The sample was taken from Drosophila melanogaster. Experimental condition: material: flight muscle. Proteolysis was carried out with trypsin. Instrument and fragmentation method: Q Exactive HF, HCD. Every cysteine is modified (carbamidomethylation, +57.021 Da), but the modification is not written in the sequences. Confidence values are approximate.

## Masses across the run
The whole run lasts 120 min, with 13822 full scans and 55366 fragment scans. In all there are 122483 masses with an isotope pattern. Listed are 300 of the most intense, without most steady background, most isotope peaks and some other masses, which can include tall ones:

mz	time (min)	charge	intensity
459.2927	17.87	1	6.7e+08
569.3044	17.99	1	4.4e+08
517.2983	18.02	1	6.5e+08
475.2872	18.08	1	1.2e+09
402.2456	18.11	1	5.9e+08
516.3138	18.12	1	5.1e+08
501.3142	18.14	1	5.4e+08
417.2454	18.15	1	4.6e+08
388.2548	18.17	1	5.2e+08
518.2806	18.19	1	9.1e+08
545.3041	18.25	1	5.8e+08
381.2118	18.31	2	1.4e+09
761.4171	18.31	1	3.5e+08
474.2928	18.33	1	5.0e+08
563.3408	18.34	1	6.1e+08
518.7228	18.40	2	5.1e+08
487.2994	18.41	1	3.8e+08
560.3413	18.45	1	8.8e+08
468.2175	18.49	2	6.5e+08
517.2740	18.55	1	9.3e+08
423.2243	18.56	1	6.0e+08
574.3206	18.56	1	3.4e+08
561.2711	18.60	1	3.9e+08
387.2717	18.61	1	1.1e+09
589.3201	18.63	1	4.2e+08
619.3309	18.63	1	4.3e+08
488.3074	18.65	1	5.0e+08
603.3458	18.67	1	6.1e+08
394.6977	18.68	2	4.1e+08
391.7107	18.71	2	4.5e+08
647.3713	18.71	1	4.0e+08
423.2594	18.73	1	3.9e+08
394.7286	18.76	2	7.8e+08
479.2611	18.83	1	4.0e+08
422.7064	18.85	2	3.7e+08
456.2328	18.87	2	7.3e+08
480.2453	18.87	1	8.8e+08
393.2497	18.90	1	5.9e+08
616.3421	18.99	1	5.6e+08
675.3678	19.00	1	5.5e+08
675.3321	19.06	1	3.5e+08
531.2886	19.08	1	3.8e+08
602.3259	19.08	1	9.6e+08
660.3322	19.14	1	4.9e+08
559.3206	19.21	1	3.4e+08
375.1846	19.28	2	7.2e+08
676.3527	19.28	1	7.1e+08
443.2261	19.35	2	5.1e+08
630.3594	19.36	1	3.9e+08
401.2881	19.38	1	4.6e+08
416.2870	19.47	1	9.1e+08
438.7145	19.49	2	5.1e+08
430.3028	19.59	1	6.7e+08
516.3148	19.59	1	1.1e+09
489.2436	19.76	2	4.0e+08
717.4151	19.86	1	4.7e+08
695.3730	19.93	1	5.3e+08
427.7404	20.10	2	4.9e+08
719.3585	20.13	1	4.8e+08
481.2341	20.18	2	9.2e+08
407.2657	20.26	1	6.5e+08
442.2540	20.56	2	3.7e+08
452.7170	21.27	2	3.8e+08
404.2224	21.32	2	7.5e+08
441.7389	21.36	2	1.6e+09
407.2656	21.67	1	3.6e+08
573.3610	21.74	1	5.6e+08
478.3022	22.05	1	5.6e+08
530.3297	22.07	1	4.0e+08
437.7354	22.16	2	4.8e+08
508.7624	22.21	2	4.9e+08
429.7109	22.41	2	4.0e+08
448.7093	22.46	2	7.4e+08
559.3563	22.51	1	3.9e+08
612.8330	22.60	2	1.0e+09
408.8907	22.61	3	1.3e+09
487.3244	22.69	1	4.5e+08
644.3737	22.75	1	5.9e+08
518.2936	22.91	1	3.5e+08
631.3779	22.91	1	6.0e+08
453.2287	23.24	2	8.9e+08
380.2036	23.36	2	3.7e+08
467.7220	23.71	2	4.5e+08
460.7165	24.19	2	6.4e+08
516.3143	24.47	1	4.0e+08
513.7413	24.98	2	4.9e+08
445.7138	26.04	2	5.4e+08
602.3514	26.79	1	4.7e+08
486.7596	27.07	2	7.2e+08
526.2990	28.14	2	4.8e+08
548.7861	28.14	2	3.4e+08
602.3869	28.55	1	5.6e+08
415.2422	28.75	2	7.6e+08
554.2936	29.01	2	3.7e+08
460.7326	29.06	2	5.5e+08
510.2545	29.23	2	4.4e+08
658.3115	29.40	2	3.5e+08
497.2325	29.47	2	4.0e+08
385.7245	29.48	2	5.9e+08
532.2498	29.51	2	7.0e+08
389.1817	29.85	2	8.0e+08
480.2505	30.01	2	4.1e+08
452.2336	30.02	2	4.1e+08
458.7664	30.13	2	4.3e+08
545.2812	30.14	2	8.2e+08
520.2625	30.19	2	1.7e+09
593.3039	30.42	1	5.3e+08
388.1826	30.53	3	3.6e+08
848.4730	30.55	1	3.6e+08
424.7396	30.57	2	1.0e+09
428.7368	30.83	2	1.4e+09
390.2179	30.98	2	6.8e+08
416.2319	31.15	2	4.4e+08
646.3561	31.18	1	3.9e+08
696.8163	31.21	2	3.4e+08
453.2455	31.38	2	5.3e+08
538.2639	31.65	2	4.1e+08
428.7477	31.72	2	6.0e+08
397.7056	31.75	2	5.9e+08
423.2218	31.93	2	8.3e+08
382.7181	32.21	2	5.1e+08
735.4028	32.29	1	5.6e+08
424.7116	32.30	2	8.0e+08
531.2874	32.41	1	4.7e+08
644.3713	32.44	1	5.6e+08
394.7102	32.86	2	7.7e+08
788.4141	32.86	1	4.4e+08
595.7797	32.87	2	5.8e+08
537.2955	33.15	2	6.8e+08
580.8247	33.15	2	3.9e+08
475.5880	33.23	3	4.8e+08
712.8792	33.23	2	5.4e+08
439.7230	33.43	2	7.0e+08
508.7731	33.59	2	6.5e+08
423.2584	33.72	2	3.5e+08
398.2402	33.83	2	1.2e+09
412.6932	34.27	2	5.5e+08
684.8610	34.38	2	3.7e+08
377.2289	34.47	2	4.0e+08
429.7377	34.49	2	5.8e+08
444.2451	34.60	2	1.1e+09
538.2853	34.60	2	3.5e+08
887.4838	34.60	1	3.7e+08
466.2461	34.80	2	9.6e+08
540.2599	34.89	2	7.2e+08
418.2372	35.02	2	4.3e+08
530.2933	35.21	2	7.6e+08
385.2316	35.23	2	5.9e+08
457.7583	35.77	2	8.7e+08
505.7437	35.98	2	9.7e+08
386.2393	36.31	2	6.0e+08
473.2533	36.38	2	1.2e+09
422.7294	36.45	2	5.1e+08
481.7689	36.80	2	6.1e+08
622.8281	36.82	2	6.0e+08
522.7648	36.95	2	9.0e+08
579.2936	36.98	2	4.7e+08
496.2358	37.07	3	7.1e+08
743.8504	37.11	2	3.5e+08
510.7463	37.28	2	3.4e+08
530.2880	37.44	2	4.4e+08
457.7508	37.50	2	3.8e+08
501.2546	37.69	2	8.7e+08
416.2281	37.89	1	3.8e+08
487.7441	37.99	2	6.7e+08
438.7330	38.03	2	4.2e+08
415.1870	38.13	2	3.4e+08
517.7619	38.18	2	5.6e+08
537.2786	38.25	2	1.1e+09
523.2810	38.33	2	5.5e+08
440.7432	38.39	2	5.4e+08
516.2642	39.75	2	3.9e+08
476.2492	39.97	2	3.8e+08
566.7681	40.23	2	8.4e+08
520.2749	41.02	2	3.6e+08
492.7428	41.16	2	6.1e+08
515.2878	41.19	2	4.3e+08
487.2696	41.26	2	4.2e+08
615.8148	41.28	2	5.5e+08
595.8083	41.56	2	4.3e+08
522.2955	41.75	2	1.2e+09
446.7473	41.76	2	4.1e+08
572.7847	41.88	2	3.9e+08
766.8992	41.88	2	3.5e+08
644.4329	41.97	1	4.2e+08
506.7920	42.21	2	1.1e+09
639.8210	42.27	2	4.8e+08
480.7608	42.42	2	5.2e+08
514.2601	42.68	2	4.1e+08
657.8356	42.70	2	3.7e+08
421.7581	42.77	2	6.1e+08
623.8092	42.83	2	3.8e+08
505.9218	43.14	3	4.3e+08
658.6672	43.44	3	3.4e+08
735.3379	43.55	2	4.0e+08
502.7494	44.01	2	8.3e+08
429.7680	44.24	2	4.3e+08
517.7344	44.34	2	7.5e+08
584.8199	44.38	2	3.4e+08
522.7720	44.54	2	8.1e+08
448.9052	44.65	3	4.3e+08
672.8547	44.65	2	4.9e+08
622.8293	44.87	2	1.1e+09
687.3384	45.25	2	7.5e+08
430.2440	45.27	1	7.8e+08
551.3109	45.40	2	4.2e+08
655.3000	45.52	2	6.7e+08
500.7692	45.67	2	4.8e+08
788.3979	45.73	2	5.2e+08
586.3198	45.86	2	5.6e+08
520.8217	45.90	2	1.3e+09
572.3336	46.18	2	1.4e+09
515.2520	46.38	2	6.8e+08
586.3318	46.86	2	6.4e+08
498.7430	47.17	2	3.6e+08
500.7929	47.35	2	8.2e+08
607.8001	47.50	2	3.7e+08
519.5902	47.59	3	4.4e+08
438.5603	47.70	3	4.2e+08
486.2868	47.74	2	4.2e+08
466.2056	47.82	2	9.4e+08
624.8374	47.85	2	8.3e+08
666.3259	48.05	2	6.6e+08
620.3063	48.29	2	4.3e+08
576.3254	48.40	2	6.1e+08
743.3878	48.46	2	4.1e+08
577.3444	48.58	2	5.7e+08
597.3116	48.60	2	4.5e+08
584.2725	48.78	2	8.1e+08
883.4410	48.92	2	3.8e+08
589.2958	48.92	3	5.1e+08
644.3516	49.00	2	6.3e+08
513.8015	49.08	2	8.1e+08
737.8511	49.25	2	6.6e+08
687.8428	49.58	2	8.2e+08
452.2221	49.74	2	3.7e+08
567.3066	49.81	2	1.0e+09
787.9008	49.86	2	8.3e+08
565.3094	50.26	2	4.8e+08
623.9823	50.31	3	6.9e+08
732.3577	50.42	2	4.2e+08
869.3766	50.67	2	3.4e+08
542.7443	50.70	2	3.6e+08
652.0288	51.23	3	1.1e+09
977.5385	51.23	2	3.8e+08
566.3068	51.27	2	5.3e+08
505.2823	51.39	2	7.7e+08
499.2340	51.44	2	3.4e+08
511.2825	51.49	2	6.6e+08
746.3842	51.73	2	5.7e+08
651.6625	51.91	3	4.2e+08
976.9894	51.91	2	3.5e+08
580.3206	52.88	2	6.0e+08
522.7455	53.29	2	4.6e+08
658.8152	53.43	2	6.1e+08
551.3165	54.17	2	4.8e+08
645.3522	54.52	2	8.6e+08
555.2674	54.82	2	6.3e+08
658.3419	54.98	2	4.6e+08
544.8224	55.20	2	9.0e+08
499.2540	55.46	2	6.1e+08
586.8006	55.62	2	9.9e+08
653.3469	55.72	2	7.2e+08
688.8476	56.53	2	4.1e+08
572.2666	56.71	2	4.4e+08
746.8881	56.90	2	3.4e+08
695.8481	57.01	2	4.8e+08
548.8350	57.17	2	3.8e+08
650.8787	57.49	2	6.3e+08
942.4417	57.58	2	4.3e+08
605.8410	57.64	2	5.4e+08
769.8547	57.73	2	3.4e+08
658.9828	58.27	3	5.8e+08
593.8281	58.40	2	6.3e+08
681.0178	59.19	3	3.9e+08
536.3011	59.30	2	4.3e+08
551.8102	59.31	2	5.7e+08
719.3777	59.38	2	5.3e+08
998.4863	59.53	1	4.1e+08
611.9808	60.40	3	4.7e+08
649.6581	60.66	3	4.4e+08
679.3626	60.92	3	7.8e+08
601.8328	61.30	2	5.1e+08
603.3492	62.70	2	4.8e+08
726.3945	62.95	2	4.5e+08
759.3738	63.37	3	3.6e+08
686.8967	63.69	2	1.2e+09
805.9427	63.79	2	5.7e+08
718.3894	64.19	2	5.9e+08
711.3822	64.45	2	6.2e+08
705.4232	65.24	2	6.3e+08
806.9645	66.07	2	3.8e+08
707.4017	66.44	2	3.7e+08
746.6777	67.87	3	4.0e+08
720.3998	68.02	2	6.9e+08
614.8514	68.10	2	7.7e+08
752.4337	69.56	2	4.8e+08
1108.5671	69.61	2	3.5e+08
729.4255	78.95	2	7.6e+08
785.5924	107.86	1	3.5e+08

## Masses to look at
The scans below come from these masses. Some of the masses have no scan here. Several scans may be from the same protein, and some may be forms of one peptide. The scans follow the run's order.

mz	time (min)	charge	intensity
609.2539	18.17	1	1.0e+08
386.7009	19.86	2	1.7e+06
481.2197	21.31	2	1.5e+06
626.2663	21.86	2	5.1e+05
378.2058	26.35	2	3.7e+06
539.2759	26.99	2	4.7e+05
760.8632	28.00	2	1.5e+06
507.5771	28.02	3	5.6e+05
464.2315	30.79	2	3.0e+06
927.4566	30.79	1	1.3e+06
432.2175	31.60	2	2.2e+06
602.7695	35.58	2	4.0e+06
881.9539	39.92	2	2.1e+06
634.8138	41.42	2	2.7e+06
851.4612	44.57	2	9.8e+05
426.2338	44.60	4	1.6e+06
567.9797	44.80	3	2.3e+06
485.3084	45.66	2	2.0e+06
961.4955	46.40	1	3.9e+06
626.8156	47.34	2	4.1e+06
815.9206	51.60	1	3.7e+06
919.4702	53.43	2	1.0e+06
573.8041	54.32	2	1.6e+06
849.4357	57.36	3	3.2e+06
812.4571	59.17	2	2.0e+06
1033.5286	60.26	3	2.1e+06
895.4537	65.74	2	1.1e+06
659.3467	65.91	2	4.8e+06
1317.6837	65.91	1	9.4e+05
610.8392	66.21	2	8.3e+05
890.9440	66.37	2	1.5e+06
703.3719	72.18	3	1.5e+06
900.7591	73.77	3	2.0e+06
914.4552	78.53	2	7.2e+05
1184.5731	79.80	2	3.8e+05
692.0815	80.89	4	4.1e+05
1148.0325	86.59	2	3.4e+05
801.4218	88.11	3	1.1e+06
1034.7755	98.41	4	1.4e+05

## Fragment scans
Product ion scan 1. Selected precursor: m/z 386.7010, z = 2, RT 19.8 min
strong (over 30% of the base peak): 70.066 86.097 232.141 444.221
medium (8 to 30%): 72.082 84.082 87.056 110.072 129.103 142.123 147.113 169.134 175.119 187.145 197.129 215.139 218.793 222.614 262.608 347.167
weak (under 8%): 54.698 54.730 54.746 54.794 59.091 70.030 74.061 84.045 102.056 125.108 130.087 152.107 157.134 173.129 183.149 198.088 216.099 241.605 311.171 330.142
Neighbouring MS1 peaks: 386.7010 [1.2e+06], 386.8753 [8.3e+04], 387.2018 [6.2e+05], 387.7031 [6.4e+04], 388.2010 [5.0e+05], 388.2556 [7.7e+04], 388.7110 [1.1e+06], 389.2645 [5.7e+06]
Hits: no reliable match

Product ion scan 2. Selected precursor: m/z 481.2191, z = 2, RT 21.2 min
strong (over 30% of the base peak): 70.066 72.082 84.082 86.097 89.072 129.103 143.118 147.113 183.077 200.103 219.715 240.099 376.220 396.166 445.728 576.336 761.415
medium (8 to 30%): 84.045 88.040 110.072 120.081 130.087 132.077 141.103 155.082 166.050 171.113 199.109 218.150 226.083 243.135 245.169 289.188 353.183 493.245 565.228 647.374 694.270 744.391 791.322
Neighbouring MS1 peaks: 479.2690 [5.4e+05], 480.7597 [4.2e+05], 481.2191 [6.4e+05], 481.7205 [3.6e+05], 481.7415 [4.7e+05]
Hits: {"AVPEECEK": "firm"}
Source protein: ATP-dependent Clp protease proteolytic subunit (ClpP, Q9VKY3)
Matched peaks: 147.113 = y1 | 565.228 = y4 | 694.270 = y5 | 791.322 = y6 | 396.166 = y6++ | 171.113 = b2 | 129.103 = y1-H2O | 130.087 = y1-NH3 | 143.118 = a2 | 70.066 = imm P | 72.082 = imm V | 84.045 = imm E-H2O | 84.082 = imm K-NH3

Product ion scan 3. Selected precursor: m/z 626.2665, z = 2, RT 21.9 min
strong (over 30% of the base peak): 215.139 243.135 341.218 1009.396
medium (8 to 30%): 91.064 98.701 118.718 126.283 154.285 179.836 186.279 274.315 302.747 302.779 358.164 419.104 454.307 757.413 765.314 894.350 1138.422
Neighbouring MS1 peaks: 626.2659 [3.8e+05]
Hits: {"IEDESEGESEK": "good"}
Source protein: RH40246p (Dmel\CG5612, Q8SXF2)
Matched peaks: 765.314 = y7 | 1009.396 = y9 | 1138.422 = y10 | 243.135 = b2 | 358.164 = b3 | 215.139 = a2

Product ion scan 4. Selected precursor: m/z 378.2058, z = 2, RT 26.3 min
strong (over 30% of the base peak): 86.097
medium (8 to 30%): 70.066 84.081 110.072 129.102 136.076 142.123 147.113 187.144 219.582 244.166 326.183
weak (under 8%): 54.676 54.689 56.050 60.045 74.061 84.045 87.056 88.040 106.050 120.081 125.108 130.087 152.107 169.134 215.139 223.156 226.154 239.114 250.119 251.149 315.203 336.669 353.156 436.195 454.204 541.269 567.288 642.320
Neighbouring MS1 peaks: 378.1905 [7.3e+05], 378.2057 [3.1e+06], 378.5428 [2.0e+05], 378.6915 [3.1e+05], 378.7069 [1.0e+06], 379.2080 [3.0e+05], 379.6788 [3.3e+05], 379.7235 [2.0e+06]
Hits: {"ITHAGEK": "speculative"}
Source protein: Soluble guanylate cyclase 89Da (Gyc89Da, Q9VEU6), if the peptide is right
Matched peaks: 147.113 = y1 | 541.269 = y5 | 642.320 = y6 | 215.139 = b2 | 129.102 = y1-H2O | 130.087 = y1-NH3 | 187.144 = a2 | 239.114 = int. TH | 74.061 = imm T | 84.045 = imm E-H2O | 84.081 = imm K-NH3 | 86.097 = imm L/I | 110.072 = imm H

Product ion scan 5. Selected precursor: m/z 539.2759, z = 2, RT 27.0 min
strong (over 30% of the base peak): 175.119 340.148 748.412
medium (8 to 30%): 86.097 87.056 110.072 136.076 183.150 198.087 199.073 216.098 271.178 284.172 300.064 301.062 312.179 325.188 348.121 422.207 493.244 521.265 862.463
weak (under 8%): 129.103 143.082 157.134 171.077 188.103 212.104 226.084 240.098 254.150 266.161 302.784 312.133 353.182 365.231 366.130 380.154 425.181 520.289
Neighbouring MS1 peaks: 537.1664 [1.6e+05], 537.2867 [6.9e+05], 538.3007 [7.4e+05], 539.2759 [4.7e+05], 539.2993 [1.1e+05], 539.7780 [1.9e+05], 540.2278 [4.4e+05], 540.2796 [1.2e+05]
Hits: {"NTNPIPEHR": "fair"}
Source protein: LP07417p (BcDNA:LP07417, Q9W5E7), if the peptide is right
Matched peaks: 175.119 = y1 | 312.179 = y2 | 748.412 = y6 | 862.463 = y7 | 216.098 = b2 | 198.087 = b2-H2O | 199.073 = b2-NH3 | 312.133 = b3-H2O | 87.056 = a1 | 188.103 = a2 | 212.104 = int. NP | 325.188 = int. NPI | 86.097 = imm L/I | 110.072 = imm H

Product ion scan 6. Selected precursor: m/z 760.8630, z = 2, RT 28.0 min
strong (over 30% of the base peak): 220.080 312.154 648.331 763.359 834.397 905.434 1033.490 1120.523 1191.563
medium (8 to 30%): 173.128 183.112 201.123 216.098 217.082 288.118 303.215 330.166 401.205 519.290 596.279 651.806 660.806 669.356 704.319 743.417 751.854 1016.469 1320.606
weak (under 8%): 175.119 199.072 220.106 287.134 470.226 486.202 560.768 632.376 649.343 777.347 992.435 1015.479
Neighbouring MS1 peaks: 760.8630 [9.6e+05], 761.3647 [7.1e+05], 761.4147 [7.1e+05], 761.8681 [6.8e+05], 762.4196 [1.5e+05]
Hits: {"ISEAEQQSELMQK": "good"}
Source protein: Uncharacterized protein, isoform D (CG15655, Q9W2L7)
Matched peaks: 519.290 = y4 | 648.331 = y5 | 1120.523 = y9 | 560.768 = y9++ | 1191.563 = y10 | 596.279 = y10++ | 1320.606 = y11 | 660.806 = y11++ | 704.319 = y12++ | 201.123 = b2 | 330.166 = b3 | 401.205 = b4 | 651.806 = y11-H2O++ | 183.112 = b2-H2O | 312.154 = b3-H2O | 173.128 = a2 | 751.854 = parent-H2O++ | 199.072 = int. SE-H2O | 216.098 = int. QS | 217.082 = int. SE | 288.118 = int. SEA

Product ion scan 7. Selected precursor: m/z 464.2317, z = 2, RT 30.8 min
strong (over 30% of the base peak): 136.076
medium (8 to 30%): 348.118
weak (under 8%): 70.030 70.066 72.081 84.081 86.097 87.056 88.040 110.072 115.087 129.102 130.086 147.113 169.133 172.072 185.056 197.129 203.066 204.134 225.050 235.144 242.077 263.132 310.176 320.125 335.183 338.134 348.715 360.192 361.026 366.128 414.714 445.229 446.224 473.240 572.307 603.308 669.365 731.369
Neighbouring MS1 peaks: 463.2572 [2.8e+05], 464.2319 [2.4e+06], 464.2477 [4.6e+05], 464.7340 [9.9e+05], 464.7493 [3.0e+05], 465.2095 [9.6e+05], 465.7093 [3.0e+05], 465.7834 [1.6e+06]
Hits: {"NGSPVYYK": "firm"}
Source protein: HL08110p (Zasp66, Q9VSN2)
Matched peaks: 147.113 = y1 | 310.176 = y2 | 473.240 = y3 | 572.307 = y4 | 669.365 = y5 | 335.183 = y5++ | 172.072 = b2 | 129.102 = y1-H2O | 130.086 = y1-NH3 | 242.077 = b3-NH3 | 87.056 = a1 | 169.133 = int. PV-CO | 197.129 = int. PV | 360.192 = int. PVY | 70.066 = imm P | 72.081 = imm V | 84.081 = imm K-NH3 | 136.076 = imm Y

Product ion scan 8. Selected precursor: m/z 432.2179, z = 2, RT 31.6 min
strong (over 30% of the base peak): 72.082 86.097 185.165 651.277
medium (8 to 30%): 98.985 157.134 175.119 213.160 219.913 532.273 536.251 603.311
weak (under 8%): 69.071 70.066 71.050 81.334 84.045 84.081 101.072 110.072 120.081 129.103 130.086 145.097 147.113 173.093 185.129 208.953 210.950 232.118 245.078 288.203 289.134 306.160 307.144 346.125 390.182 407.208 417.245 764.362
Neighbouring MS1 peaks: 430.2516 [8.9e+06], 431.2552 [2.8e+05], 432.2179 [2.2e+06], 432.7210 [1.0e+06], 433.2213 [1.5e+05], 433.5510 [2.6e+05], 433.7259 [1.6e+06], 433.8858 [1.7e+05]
Hits: {"VIDETMR": "firm"}
Source protein: Probable cytochrome P450 6a20 (Cyp6a20, Q9V773)
Matched peaks: 175.119 = y1 | 306.160 = y2 | 407.208 = y3 | 536.251 = y4 | 651.277 = y5 | 764.362 = y6 | 213.160 = b2 | 289.134 = y2-NH3 | 390.182 = y3-NH3 | 185.165 = a2 | 245.078 = int. DE | 346.125 = int. DET | 72.082 = imm V | 84.045 = imm E-H2O | 86.097 = imm L/I

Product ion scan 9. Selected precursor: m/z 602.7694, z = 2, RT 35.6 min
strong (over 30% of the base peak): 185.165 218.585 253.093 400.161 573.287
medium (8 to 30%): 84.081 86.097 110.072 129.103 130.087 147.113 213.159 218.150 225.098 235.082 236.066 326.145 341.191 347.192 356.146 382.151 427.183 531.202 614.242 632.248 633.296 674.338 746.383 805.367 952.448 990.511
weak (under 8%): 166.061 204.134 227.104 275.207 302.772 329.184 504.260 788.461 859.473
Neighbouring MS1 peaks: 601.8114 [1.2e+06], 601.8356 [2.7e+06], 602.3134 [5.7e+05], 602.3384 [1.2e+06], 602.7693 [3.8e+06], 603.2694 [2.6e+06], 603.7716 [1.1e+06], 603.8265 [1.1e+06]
Hits: {"DHFMTPEEAK": "firm"}
Source protein: ATP-dependent Clp protease proteolytic subunit (ClpP, Q9VKY3)
Matched peaks: 147.113 = y1 | 218.150 = y2 | 347.192 = y3 | 573.287 = y5 | 674.338 = y6 | 952.448 = y8 | 253.093 = b2 | 400.161 = b3 | 531.202 = b4 | 632.248 = b5 | 129.103 = y1-H2O | 130.087 = y1-NH3 | 329.184 = y3-H2O | 235.082 = b2-H2O | 382.151 = b3-H2O | 614.242 = b5-H2O | 356.146 = b6-H2O++ | 225.098 = a2 | 227.104 = int. PE | 427.183 = int. PEEA | 84.081 = imm K-NH3 | 110.072 = imm H
Likely interfering peptide: GGTGAIIEYHGK [z=2] - 204.134 = y2 | 341.191 = y3 | 504.260 = y4 | 633.296 = y5 | 746.383 = y6

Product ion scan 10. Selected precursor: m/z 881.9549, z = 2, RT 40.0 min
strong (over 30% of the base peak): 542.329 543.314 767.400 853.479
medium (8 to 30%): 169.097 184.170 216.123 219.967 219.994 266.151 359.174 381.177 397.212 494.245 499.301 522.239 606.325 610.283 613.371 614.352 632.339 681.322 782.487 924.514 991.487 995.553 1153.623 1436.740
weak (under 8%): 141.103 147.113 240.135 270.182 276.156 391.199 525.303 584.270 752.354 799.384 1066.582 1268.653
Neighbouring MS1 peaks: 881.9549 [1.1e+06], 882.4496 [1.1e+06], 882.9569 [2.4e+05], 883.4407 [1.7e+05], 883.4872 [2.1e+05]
Hits: {"SAAPPADSAAAPAAAPAVEK": "firm"}
Source protein: Failed axon connections (fax, Q95RI5)
Matched peaks: 147.113 = y1 | 276.156 = y2 | 543.314 = y5 | 614.352 = y6 | 853.479 = y9 | 924.514 = y10 | 995.553 = y11 | 1066.582 = y12 | 1153.623 = y13 | 1268.653 = y14 | 1436.740 = y16 | 767.400 = y17++ | 610.283 = b7 | 525.303 = y5-H2O | 141.103 = int. AP-CO | 169.097 = int. AP | 240.135 = int. AAP | 266.151 = int. APP | 381.177 = int. PPAD | 397.212 = int. PAVE

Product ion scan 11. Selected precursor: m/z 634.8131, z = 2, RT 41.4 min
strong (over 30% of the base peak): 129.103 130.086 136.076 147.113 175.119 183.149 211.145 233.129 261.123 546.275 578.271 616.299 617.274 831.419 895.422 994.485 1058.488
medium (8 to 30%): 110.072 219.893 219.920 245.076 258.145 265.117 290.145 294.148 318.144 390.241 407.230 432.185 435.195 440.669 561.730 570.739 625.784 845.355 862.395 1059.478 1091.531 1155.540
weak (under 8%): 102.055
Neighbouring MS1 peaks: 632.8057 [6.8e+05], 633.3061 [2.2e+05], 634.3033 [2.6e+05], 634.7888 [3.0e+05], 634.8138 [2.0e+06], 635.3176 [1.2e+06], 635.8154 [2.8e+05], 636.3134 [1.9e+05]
Hits: {"IPYGNTSELM[+15.9949]K": "firm"}
Source protein: Probable cytochrome P450 6a20 (Cyp6a20, Q9V773)
Matched peaks: 147.113 = y1 | 294.148 = y2 | 407.230 = y3 | 895.422 = y8 | 1058.488 = y9 | 1155.540 = y10 | 578.271 = y10++ | 211.145 = b2 | 862.395 = b8 | 129.103 = y1-H2O | 130.086 = y1-NH3 | 831.419 = y8-CH4SO | 994.485 = y9-CH4SO | 1091.531 = y10-CH4SO | 546.275 = y10-CH4SO++ | 183.149 = a2 | 233.129 = int. PY-CO | 261.123 = int. PY | 318.144 = int. PYG | 432.185 = int. PYGN | 102.055 = imm E | 136.076 = imm Y

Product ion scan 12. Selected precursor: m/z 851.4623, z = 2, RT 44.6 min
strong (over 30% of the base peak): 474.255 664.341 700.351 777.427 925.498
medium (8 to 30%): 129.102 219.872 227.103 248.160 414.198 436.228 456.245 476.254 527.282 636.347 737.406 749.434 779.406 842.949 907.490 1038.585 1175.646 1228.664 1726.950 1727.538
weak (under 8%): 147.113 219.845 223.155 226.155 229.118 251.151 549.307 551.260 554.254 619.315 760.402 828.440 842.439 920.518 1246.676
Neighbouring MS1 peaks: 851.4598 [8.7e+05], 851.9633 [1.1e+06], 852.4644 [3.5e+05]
Hits: {"LDLNAHIPKPEPETK": "firm"}
Source protein: Failed axon connections (fax, Q95RI5)
Matched peaks: 147.113 = y1 | 248.160 = y2 | 474.255 = y4 | 700.351 = y6 | 828.440 = y7 | 925.498 = y8 | 1038.585 = y9 | 1175.646 = y10 | 1246.676 = y11 | 737.406 = y13++ | 229.118 = b2 | 456.245 = b4 | 527.282 = b5 | 664.341 = b6 | 777.427 = b7 | 1228.664 = b11 | 129.102 = y1-H2O | 907.490 = y8-H2O | 760.402 = b7-NH3 | 636.347 = a6 | 749.434 = a7 | 842.949 = parent-NH3++ | 223.155 = int. HI-CO | 226.155 = int. PK | 227.103 = int. PE | 251.151 = int. HI | 414.198 = int. DLNA | 436.228 = int. LNAH | 549.307 = int. PKPEP

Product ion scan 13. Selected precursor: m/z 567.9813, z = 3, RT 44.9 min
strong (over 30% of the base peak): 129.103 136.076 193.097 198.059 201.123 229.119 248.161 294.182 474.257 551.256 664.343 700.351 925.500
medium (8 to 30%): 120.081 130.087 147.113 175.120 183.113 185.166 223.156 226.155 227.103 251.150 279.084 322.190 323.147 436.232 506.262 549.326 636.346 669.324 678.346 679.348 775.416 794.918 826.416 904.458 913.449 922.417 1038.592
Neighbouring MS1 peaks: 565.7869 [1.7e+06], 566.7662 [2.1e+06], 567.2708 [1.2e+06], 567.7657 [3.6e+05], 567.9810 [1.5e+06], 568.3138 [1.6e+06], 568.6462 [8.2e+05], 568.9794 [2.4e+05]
Same neutral mass as scan 12, in a different charge state and at about the same time. Shared peaks include scan 12's b2, b6, y1, y2, y4, y6, y8 and y9.
Hits: {"LDLNAHIPKPEPETK": "good"}
Source protein: Failed axon connections (fax, Q95RI5)
Matched peaks: 147.113 = y1 | 248.161 = y2 | 474.257 = y4 | 700.351 = y6 | 925.500 = y8 | 1038.592 = y9 | 794.918 = y14++ | 229.119 = b2 | 664.343 = b6 | 129.103 = y1-H2O | 130.087 = y1-NH3 | 201.123 = a2 | 636.346 = a6 | 322.190 = int. AHI | 323.147 = int. NAH | 436.232 = int. LNAH | 678.346 = int. PKPEPE

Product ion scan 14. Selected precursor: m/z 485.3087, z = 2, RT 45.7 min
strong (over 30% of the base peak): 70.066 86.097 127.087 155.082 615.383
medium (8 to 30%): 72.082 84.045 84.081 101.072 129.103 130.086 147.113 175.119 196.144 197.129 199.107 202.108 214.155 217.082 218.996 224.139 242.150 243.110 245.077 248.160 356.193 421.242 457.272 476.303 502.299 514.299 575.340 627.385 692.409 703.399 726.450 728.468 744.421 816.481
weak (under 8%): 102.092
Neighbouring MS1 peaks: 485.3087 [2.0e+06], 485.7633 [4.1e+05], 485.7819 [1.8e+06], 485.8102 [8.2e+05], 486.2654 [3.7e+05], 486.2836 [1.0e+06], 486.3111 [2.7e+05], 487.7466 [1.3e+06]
Hits: {"QLIINQIK": "good", "QILILQNK": "speculative"}
More than one sequence is compatible with the scan.
Source protein: Dynamin associated protein 160, isoform D (Dap160, M9ND00)
Matched peaks for the leading candidate: 147.113 = y1 | 502.299 = y4 | 615.383 = y5 | 728.468 = y6 | 242.150 = b2 | 129.103 = y1-H2O | 130.086 = y1-NH3 | 224.139 = b2-H2O | 692.409 = b6-H2O | 101.072 = a1 | 214.155 = a2 | 476.303 = parent-H2O++ | 356.193 = int. INQ | 84.045 = imm Q-NH3 | 84.081 = imm K-NH3 | 86.097 = imm L/I

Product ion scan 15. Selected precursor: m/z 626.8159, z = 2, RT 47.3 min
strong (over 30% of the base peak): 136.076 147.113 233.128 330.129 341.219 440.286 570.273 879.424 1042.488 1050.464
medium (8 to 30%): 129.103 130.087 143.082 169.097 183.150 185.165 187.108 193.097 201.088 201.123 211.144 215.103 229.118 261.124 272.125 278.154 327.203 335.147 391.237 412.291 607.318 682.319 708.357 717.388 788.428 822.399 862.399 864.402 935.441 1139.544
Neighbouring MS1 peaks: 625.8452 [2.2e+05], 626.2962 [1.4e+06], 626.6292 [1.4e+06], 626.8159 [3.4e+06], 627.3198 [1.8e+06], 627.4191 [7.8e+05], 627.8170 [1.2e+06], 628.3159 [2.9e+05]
Compared with scan 11, this peptide measures about 15.99 Da lighter. Shared peaks include scan 11's b2, b8 and y1. Moved by the same mass: that scan's y2 to 278.154, y3 to 391.237, y8 to 879.424, y9 to 1042.488, y10 to 1139.544.
Hits: {"IPYGNTSELMK": "firm"}
Source protein: Probable cytochrome P450 6a20 (Cyp6a20, Q9V773)
Matched peaks: 147.113 = y1 | 278.154 = y2 | 391.237 = y3 | 607.318 = y5 | 708.357 = y6 | 822.399 = y7 | 879.424 = y8 | 1042.488 = y9 | 1139.544 = y10 | 570.273 = y10++ | 211.144 = b2 | 862.399 = b8 | 129.103 = y1-H2O | 130.087 = y1-NH3 | 261.124 = y2-NH3 | 183.150 = a2 | 136.076 = imm Y

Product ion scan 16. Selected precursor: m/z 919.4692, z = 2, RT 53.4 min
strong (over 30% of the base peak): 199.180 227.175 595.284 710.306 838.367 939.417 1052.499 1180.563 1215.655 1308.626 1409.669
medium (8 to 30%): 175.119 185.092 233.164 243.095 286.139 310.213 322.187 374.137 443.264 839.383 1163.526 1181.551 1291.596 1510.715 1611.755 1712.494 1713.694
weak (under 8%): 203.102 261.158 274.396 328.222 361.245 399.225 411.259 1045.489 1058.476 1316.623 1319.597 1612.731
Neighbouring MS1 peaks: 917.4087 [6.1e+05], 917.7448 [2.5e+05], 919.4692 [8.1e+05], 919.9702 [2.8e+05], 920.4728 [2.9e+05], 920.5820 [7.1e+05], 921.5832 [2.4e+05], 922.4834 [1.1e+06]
Hits: {"LLTTTQQLTQDGSEFR": "firm"}
Source protein: Sodium/hydrogen exchanger (B5RIF8)
Matched peaks: 175.119 = y1 | 322.187 = y2 | 595.284 = y5 | 710.306 = y6 | 838.367 = y7 | 939.417 = y8 | 1052.499 = y9 | 1180.563 = y10 | 1308.626 = y11 | 1409.669 = y12 | 1510.715 = y13 | 1611.755 = y14 | 227.175 = b2 | 328.222 = b3 | 1163.526 = y10-NH3 | 1291.596 = y11-NH3 | 310.213 = b3-H2O | 411.259 = b4-H2O | 199.180 = a2 | 185.092 = int. TT-H2O | 203.102 = int. TT

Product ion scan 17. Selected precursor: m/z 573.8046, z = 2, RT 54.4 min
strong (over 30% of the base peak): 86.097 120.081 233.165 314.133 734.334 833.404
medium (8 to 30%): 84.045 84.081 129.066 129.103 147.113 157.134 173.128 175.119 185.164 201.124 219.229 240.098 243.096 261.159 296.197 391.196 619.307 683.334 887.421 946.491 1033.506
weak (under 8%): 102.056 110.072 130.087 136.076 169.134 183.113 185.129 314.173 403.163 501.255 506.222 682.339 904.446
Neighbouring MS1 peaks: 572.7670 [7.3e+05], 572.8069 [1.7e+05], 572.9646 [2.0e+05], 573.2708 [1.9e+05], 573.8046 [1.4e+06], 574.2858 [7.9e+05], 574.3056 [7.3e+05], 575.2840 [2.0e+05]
Hits: {"LSLVDLDSER": "firm"}
Source protein: Glutamyl-tRNA(Gln) amidotransferase subunit C, mitochondrial (GatC, Q86BL4)
Matched peaks: 175.119 = y1 | 391.196 = y3 | 506.222 = y4 | 619.307 = y5 | 734.334 = y6 | 833.404 = y7 | 946.491 = y8 | 1033.506 = y9 | 201.124 = b2 | 183.113 = b2-H2O | 296.197 = b3-H2O | 173.128 = a2 | 84.045 = imm E-H2O | 86.097 = imm L/I | 102.056 = imm E

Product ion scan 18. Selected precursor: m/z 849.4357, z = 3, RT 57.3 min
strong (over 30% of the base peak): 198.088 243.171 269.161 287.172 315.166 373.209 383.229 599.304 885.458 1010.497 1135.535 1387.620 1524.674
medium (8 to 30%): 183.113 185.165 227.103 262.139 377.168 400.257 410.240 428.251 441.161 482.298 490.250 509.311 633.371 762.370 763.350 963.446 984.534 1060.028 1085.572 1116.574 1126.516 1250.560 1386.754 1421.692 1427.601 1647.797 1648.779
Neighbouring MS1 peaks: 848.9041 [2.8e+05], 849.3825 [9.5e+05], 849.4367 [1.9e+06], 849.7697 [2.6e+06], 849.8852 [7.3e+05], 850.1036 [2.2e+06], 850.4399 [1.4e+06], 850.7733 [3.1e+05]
Hits: {"GTGVIVPTLAIHHDPEFYPEPEK": "good"}
Source protein: Probable cytochrome P450 6a20 (Cyp6a20, Q9V773)
Matched peaks: 373.209 = y3 | 599.304 = y5 | 762.370 = y6 | 1135.535 = y9 | 1250.560 = y10 | 1387.620 = y11 | 1524.674 = y12 | 1010.497 = y17++ | 1060.028 = y18++ | 1116.574 = y19++ | 315.166 = b4 | 428.251 = b5 | 198.088 = b3-H2O | 410.240 = b5-H2O | 509.311 = b6-H2O | 287.172 = a4 | 400.257 = a5 | 227.103 = int. PE | 383.229 = int. PTLA | 633.371 = int. PTLAIH

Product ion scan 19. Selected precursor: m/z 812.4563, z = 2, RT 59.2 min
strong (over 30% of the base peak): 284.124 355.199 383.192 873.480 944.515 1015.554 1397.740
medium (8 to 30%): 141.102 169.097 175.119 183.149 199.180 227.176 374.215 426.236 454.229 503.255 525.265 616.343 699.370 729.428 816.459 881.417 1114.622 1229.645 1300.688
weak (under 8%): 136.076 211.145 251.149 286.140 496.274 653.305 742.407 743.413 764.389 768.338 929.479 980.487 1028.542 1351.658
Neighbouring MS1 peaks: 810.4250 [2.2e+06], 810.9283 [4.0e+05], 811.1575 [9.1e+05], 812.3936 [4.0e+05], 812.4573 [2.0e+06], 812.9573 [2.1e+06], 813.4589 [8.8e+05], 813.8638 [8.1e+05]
Hits: {"LIPADVAAGSIIEAQR": "firm"}
Source protein: Short-chain dehydrogenase/reductase 3 (Ldsdh1, Q8SWZ9)
Matched peaks: 175.119 = y1 | 374.215 = y3 | 503.255 = y4 | 616.343 = y5 | 729.428 = y6 | 816.459 = y7 | 873.480 = y8 | 944.515 = y9 | 1015.554 = y10 | 1114.622 = y11 | 1229.645 = y12 | 1300.688 = y13 | 1397.740 = y14 | 699.370 = y14++ | 227.176 = b2 | 199.180 = a2 | 141.102 = int. PA-CO | 169.097 = int. PA | 183.149 = int. IP-CO | 211.145 = int. IP | 284.124 = int. PAD | 286.140 = int. ADV | 383.192 = int. PADV | 454.229 = int. PADVA | 525.265 = int. PADVAA

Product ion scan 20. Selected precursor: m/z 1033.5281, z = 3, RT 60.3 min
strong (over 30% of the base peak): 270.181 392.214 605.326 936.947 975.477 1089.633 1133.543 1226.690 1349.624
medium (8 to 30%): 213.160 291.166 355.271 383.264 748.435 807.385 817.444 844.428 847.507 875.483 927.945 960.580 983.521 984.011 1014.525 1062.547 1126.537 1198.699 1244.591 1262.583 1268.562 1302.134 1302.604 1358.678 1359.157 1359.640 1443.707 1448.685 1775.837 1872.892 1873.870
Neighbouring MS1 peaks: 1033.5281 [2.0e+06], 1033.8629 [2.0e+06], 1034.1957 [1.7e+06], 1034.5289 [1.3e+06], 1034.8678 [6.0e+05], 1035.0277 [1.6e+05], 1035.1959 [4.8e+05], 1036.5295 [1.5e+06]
Hits: {"VLGIIDHVLEHPPETVSETGPASDGGVTSGK": "firm"}
Source protein: ATP-dependent Clp protease proteolytic subunit (ClpP, Q9VKY3)
Matched peaks: 291.166 = y3 | 392.214 = y4 | 605.326 = y7 | 807.385 = y9 | 975.477 = y11 | 1133.543 = y13 | 1262.583 = y14 | 1349.624 = y15 | 1448.685 = y16 | 1775.837 = y19 | 1872.892 = y20 | 936.947 = y20++ | 1126.537 = y23++ | 1244.591 = y25++ | 1302.134 = y26++ | 1443.707 = y29++ | 213.160 = b2 | 270.181 = b3 | 383.264 = b4 | 748.435 = b7 | 847.507 = b8 | 960.580 = b9 | 1089.633 = b10 | 1226.690 = b11 | 875.483 = b16++ | 983.521 = b18++ | 1062.547 = b20++ | 927.945 = y20-H2O++ | 355.271 = a4 | 1198.699 = a11

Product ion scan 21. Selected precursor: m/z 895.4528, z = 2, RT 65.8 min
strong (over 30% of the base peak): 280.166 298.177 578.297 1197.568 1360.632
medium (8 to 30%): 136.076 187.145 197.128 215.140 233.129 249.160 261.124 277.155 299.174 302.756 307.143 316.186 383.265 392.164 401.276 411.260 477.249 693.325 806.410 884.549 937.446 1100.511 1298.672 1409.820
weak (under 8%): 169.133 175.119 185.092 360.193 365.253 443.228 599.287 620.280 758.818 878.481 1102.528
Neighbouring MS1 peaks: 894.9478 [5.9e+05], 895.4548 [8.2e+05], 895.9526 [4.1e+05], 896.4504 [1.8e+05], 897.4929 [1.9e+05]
Hits: {"LTTIYPYMIDTGLCK isolated at M+1": "firm"}
Source protein: Short-chain dehydrogenase/reductase 3 (Ldsdh1, Q8SWZ9)
Matched peaks: 307.143 = y2 | 477.249 = y4 | 578.297 = y5 | 693.325 = y6 | 806.410 = y7 | 937.446 = y8 | 1100.511 = y9 | 1197.568 = y10 | 599.287 = y10++ | 1360.632 = y11 | 215.140 = b2 | 316.186 = b3 | 197.128 = b2-H2O | 298.177 = b3-H2O | 411.260 = b4-H2O | 187.145 = a2 | 233.129 = int. YP-CO | 249.160 = int. IY-CO | 261.124 = int. YP | 277.155 = int. IY | 392.164 = int. PYM | 620.280 = int. PYMID | 136.076 = imm Y

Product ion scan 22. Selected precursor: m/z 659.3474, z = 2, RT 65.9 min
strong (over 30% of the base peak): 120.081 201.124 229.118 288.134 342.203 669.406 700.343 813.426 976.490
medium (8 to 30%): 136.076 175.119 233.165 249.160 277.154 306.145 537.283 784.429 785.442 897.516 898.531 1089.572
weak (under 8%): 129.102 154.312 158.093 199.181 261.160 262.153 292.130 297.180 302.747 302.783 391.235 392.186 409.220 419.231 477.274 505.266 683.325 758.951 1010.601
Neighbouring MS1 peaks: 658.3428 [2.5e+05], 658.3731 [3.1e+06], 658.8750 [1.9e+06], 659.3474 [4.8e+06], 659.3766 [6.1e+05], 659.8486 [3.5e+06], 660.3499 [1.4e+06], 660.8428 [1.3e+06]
Hits: {"DIIYLYQFSR": "firm"}
Source protein: Failed axon connections (fax, Q95RI5)
Matched peaks: 175.119 = y1 | 262.153 = y2 | 409.220 = y3 | 537.283 = y4 | 700.343 = y5 | 813.426 = y6 | 976.490 = y7 | 1089.572 = y8 | 229.118 = b2 | 342.203 = b3 | 505.266 = b4 | 158.093 = y1-NH3 | 201.124 = a2 | 477.274 = a4 | 249.160 = int. IY-CO | 277.154 = int. IY | 292.130 = int. YQ | 120.081 = imm F | 136.076 = imm Y
Likely interfering peptide: GTFIIDPNGILR [z=2] - 306.145 = b3 | 419.231 = b4 | 669.406 = y6 | 784.429 = y7 | 897.516 = y8 | 1010.601 = y9

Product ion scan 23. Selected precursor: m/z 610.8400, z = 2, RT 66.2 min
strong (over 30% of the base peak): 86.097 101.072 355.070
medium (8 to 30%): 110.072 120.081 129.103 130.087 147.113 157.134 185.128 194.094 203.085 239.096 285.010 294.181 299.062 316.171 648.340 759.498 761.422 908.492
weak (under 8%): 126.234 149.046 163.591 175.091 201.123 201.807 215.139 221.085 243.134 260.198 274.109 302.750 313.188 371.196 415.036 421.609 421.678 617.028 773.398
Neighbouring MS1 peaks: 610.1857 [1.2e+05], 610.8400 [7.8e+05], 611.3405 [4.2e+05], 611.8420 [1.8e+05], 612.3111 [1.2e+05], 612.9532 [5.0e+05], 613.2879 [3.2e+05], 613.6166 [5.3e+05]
Hits: {"LAQFIEQMLK": "firm"}
Source protein: asparagine--tRNA ligase (AsnRS-m, Q7JZR5)
Matched peaks: 147.113 = y1 | 260.198 = y2 | 648.340 = y5 | 761.422 = y6 | 908.492 = y7 | 185.128 = b2 | 313.188 = b3 | 129.103 = y1-H2O | 130.087 = y1-NH3 | 157.134 = a2 | 215.139 = int. IE-CO | 243.134 = int. IE | 371.196 = int. IEQ | 86.097 = imm L/I | 101.072 = imm Q | 120.081 = imm F

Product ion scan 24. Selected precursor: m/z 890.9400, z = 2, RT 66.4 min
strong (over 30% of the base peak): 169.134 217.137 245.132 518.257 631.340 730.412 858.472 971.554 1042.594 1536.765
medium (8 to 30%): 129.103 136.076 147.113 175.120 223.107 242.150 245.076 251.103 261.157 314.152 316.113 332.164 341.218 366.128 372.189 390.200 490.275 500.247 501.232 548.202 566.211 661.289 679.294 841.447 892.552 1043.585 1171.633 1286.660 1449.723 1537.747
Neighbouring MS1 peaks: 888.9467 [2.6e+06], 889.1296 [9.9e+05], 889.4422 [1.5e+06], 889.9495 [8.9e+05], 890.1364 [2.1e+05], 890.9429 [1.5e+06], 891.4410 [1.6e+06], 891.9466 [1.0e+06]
Hits: {"IMSYDEALQVLQENK": "firm"}
Source protein: asparagine--tRNA ligase (AsnRS-m, Q7JZR5)
Matched peaks: 147.113 = y1 | 261.157 = y2 | 390.200 = y3 | 518.257 = y4 | 631.340 = y5 | 730.412 = y6 | 858.472 = y7 | 971.554 = y8 | 1042.594 = y9 | 1171.633 = y10 | 1286.660 = y11 | 1449.723 = y12 | 1536.765 = y13 | 245.132 = b2 | 332.164 = b3 | 129.103 = y1-H2O | 372.189 = y3-H2O | 500.247 = y4-H2O | 501.232 = y4-NH3 | 841.447 = y7-NH3 | 314.152 = b3-H2O | 217.137 = a2 | 223.107 = int. SY-CO | 242.150 = int. LQ | 245.076 = int. DE | 251.103 = int. SY | 316.113 = int. DEA | 341.218 = int. LQV | 366.128 = int. SYD | 136.076 = imm Y

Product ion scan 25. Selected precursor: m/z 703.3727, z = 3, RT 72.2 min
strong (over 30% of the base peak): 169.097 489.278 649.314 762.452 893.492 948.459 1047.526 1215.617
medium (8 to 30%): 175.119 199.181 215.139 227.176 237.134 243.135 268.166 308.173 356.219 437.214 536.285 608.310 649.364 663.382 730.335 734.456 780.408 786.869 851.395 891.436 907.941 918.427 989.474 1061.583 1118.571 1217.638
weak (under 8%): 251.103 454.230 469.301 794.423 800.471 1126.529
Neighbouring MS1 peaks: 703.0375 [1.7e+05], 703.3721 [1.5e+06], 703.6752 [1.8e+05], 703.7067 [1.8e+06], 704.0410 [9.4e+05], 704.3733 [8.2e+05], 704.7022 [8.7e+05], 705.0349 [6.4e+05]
Hits: {"VHALDLLMPAVGELCGGSLR": "firm"}
Source protein: asparagine--tRNA ligase (AsnRS-m, Q7JZR5)
Matched peaks: 175.119 = y1 | 489.278 = y5 | 649.314 = y6 | 891.436 = y8 | 948.459 = y9 | 1047.526 = y10 | 1118.571 = y11 | 1215.617 = y12 | 608.310 = y12++ | 237.134 = b2 | 308.173 = b3 | 536.285 = b5 | 649.364 = b6 | 762.452 = b7 | 893.492 = b8 | 1061.583 = b10 | 437.214 = y8-H2O++ | 734.456 = a7 | 169.097 = int. PA | 199.181 = int. LL-CO | 215.139 = int. EL-CO | 227.176 = int. LL | 243.135 = int. EL | 268.166 = int. PAV | 454.230 = int. PAVGE

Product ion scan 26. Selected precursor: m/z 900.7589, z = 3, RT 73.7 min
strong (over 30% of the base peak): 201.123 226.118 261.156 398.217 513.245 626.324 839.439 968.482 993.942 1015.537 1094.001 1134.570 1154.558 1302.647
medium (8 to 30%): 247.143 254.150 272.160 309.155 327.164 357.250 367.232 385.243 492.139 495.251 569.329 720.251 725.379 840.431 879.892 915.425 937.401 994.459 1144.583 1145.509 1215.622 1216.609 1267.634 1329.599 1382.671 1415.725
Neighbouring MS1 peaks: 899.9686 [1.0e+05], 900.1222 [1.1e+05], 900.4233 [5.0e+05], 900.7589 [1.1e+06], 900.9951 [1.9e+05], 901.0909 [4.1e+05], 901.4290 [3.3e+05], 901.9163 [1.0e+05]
Hits: no peptide assigned

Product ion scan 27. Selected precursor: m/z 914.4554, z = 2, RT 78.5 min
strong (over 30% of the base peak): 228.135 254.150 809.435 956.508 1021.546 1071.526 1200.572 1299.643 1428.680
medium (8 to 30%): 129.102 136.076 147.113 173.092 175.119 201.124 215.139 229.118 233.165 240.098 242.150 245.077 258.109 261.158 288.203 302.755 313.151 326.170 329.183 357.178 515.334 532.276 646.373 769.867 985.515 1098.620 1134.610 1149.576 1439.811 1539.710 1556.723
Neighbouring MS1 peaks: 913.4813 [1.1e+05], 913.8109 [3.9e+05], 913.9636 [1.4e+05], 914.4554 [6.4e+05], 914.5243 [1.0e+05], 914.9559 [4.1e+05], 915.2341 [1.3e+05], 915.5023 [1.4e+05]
Hits: {"ATVQEVEDFYMNIIR": "firm"}
Source protein: Probable cytochrome P450 6a20 (Cyp6a20, Q9V773)
Matched peaks: 175.119 = y1 | 288.203 = y2 | 515.334 = y4 | 646.373 = y5 | 809.435 = y6 | 956.508 = y7 | 1071.526 = y8 | 1200.572 = y9 | 1299.643 = y10 | 1428.680 = y11 | 1556.723 = y12 | 173.092 = b2 | 1539.710 = y12-NH3 | 769.867 = y12-H2O++ | 254.150 = b3-H2O | 201.124 = int. TV | 228.135 = int. VQ | 229.118 = int. EV | 240.098 = int. QE-H2O | 245.077 = int. ED | 258.109 = int. QE | 329.183 = int. TVQ | 357.178 = int. VQE | 136.076 = imm Y

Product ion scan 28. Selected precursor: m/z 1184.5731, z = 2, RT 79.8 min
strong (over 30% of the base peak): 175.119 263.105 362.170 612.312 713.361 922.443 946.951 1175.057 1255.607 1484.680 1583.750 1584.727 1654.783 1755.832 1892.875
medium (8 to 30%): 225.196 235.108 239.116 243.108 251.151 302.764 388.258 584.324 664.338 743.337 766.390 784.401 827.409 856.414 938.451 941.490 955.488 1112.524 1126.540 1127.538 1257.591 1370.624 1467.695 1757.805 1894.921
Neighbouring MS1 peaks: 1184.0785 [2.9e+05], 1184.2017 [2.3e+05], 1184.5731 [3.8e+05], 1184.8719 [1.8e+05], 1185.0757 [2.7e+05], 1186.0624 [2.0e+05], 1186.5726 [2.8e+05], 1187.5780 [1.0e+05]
Hits: no reliable match
Several fragments fit a peptide of similar m/z: DFVLHTAVNDGQEFSGSIFQR [z=2] - 175.119 = y1 | 263.105 = b2 | 362.170 = b3 | 612.312 = b5 | 713.361 = b6 | 784.401 = b7 | 941.490 = y8 | 1255.607 = y11 | 1484.680 = y13 | 1583.750 = y14 | 1654.783 = y15 | 1755.832 = y16

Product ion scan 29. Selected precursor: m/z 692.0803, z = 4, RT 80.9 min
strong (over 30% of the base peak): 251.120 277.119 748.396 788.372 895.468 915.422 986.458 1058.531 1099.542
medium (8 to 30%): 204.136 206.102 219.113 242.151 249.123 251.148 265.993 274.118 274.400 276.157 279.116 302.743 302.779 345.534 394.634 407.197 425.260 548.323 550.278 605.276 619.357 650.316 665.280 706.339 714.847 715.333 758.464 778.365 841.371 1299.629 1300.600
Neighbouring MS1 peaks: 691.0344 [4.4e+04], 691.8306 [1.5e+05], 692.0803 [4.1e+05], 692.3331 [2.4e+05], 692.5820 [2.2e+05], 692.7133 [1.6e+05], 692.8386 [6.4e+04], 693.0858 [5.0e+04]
Hits: {"SPLHLAEFYMFEAELAHLEEMEK isolated at M+1": "firm"}
Source protein: asparagine--tRNA ligase (AsnRS-m, Q7JZR5)
Matched peaks: 276.157 = y2 | 407.197 = y3 | 665.280 = y5 | 778.365 = y6 | 915.422 = y7 | 986.458 = y8 | 1099.542 = y9 | 550.278 = y9++ | 1299.629 = y11 | 650.316 = y11++ | 714.847 = y12++ | 788.372 = y13++ | 548.323 = b5 | 619.357 = b6 | 748.396 = b7 | 895.468 = b8 | 1058.531 = b9 | 1300.600 = b22-H2O++ | 249.123 = int. EF-CO | 251.120 = int. MF-CO | 277.119 = int. EF | 279.116 = int. MF

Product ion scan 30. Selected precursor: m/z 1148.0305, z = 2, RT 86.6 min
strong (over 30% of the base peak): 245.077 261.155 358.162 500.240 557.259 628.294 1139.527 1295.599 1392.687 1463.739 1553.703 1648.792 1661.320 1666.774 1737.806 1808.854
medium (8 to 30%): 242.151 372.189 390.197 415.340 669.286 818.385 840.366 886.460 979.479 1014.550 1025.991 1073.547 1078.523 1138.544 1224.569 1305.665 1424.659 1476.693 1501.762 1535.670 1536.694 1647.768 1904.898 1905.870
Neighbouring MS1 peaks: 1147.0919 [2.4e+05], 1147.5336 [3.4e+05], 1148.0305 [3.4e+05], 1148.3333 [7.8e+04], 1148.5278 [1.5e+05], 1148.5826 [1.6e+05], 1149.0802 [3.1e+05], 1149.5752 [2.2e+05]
Hits: no reliable match

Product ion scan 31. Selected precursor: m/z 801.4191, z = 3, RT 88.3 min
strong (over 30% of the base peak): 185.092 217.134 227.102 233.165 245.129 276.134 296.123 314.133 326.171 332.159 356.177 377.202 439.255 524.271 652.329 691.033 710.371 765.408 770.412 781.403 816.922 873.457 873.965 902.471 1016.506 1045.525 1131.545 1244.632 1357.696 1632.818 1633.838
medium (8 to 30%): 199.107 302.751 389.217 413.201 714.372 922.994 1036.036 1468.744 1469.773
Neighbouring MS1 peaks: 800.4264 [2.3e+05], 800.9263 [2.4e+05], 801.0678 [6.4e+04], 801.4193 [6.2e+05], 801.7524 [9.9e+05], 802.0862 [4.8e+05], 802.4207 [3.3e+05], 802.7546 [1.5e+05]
Hits: {"FPSPEVLFQIIDNHLQFTEK": "firm"}
Source protein: Thioredoxin reductase-like selenoprotein T homolog CG3887 (SelT, Q9VMV6)
Matched peaks: 377.202 = y3 | 524.271 = y4 | 652.329 = y5 | 765.408 = y6 | 902.471 = y7 | 1016.506 = y8 | 1131.545 = y9 | 1244.632 = y10 | 1357.696 = y11 | 1632.818 = y13 | 816.922 = y13++ | 873.457 = y14++ | 922.994 = y15++ | 1036.036 = y17++ | 691.033 = y17+++ | 245.129 = b2 | 332.159 = b3 | 770.412 = b7 | 1045.525 = b9 | 1468.744 = y12-NH3 | 217.134 = a2 | 185.092 = int. PS | 199.107 = int. PE-CO | 227.102 = int. PE | 276.134 = int. FQ | 296.123 = int. SPE-H2O | 314.133 = int. SPE | 326.171 = int. PEV | 389.217 = int. LFQ | 413.201 = int. SPEV | 439.255 = int. PEVL | 873.965 = y14++ isotope

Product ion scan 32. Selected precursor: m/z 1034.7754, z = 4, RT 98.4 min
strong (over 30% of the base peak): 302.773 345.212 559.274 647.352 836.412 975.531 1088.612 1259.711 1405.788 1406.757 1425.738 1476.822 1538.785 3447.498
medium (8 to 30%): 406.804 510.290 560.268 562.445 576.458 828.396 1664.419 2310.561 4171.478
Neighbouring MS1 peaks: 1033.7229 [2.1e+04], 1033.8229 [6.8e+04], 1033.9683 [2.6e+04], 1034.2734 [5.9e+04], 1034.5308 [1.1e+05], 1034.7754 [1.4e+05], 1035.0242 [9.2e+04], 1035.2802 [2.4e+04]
Hits: {"VLSEM[+15.9949]LDCKPFFFGDEPTTLDVVAFAVLSQLHYLSK isolated at M+3": "tentative"}
Source protein: Failed axon connections (fax, Q95RI5), if the peptide is right
Matched peaks: 510.290 = y4 | 647.352 = y5 | 975.531 = y8 | 1088.612 = y9 | 1405.788 = y12 | 1476.822 = y13

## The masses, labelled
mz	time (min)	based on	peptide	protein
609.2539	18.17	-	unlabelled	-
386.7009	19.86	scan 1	unlabelled	-
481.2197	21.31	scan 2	AVPEECEK	ClpP
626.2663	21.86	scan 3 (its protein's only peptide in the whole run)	IEDESEGESEK	RH40246p (Q8SXF2) (rests on one peptide)
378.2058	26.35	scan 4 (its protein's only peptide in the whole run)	ITHAGEK (only a guess)	Gyc89Da, if the peptide is right (rests on one peptide)
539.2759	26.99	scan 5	NTNPIPEHR (uncertain)	LP07417p (Q9W5E7), if the peptide is right
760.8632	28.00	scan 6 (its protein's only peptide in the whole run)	ISEAEQQSELMQK	Uncharacterized protein, isoform D (Q9W2L7) (rests on one peptide)
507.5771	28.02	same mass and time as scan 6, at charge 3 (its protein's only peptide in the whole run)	ISEAEQQSELMQK	Uncharacterized protein, isoform D (Q9W2L7) (rests on one peptide)
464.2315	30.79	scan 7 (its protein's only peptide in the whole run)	NGSPVYYK	Zasp66 (rests on one peptide)
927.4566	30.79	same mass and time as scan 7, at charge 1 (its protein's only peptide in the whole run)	NGSPVYYK	Zasp66 (rests on one peptide)
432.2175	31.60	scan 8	VIDETMR	Cyp6a20
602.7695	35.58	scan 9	DHFMTPEEAK	ClpP
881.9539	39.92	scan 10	SAAPPADSAAAPAAAPAVEK	fax
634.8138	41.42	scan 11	IPYGNTSELM[+15.9949]K	Cyp6a20
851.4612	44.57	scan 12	LDLNAHIPKPEPETK	fax
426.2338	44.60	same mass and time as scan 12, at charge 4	LDLNAHIPKPEPETK	fax
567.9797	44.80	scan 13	LDLNAHIPKPEPETK	fax
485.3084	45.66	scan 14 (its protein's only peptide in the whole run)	QLIINQIK	Dap160 (rests on one peptide)
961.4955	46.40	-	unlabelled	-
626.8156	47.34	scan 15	IPYGNTSELMK	Cyp6a20
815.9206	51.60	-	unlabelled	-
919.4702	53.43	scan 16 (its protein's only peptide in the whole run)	LLTTTQQLTQDGSEFR	Sodium/hydrogen exchanger (B5RIF8) (rests on one peptide)
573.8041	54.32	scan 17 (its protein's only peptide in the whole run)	LSLVDLDSER	GatC (rests on one peptide)
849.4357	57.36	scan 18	GTGVIVPTLAIHHDPEFYPEPEK	Cyp6a20
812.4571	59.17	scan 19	LIPADVAAGSIIEAQR	Ldsdh1
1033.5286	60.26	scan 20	VLGIIDHVLEHPPETVSETGPASDGGVTSGK	ClpP
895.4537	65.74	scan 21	LTTIYPYMIDTGLCK isolated at M+1	Ldsdh1
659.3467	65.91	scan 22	DIIYLYQFSR	fax
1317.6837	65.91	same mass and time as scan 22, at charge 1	DIIYLYQFSR	fax
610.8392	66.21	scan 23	LAQFIEQMLK	AsnRS-m
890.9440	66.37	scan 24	IMSYDEALQVLQENK	AsnRS-m
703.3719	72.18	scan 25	VHALDLLMPAVGELCGGSLR	AsnRS-m
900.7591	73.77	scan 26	unlabelled	-
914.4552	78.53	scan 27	ATVQEVEDFYMNIIR	Cyp6a20
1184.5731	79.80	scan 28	unlabelled	-
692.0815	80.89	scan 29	SPLHLAEFYMFEAELAHLEEMEK isolated at M+1	AsnRS-m
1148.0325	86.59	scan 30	unlabelled	-
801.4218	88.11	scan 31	FPSPEVLFQIIDNHLQFTEK	SelT
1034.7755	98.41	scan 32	VLSEM[+15.9949]LDCKPFFFGDEPTTLDVVAFAVLSQLHYLSK isolated at M+3 (uncertain)	fax, if the peptide is right

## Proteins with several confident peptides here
- Scans 2, 9 and 20: 3 peptides of ATP-dependent Clp protease proteolytic subunit (ClpP, Q9VKY3). These scans cover residues 198-246 of its 253 residues.
- Scans 8, 11, 15, 18 and 27: 4 peptides of Probable cytochrome P450 6a20 (Cyp6a20, Q9V773). These scans cover residues 38-48, 240-254, 360-366 and 394-416 of its 501 residues.
- Scans 10, 12, 13 and 22: 3 peptides of Failed axon connections (fax, Q95RI5). These scans cover residues 28-47, 104-113 and 357-371 of its 418 residues. Scan 32 may belong here too.
- Scans 19 and 21: 2 peptides of Short-chain dehydrogenase/reductase 3 (Ldsdh1, Q8SWZ9). These scans cover residues 236-250 and 262-277 of its 320 residues.
- Scans 23, 24, 25 and 29: 4 peptides of asparagine--tRNA ligase (AsnRS-m, Q7JZR5). These scans cover residues 240-272, 308-322 and 375-394 of its 460 residues.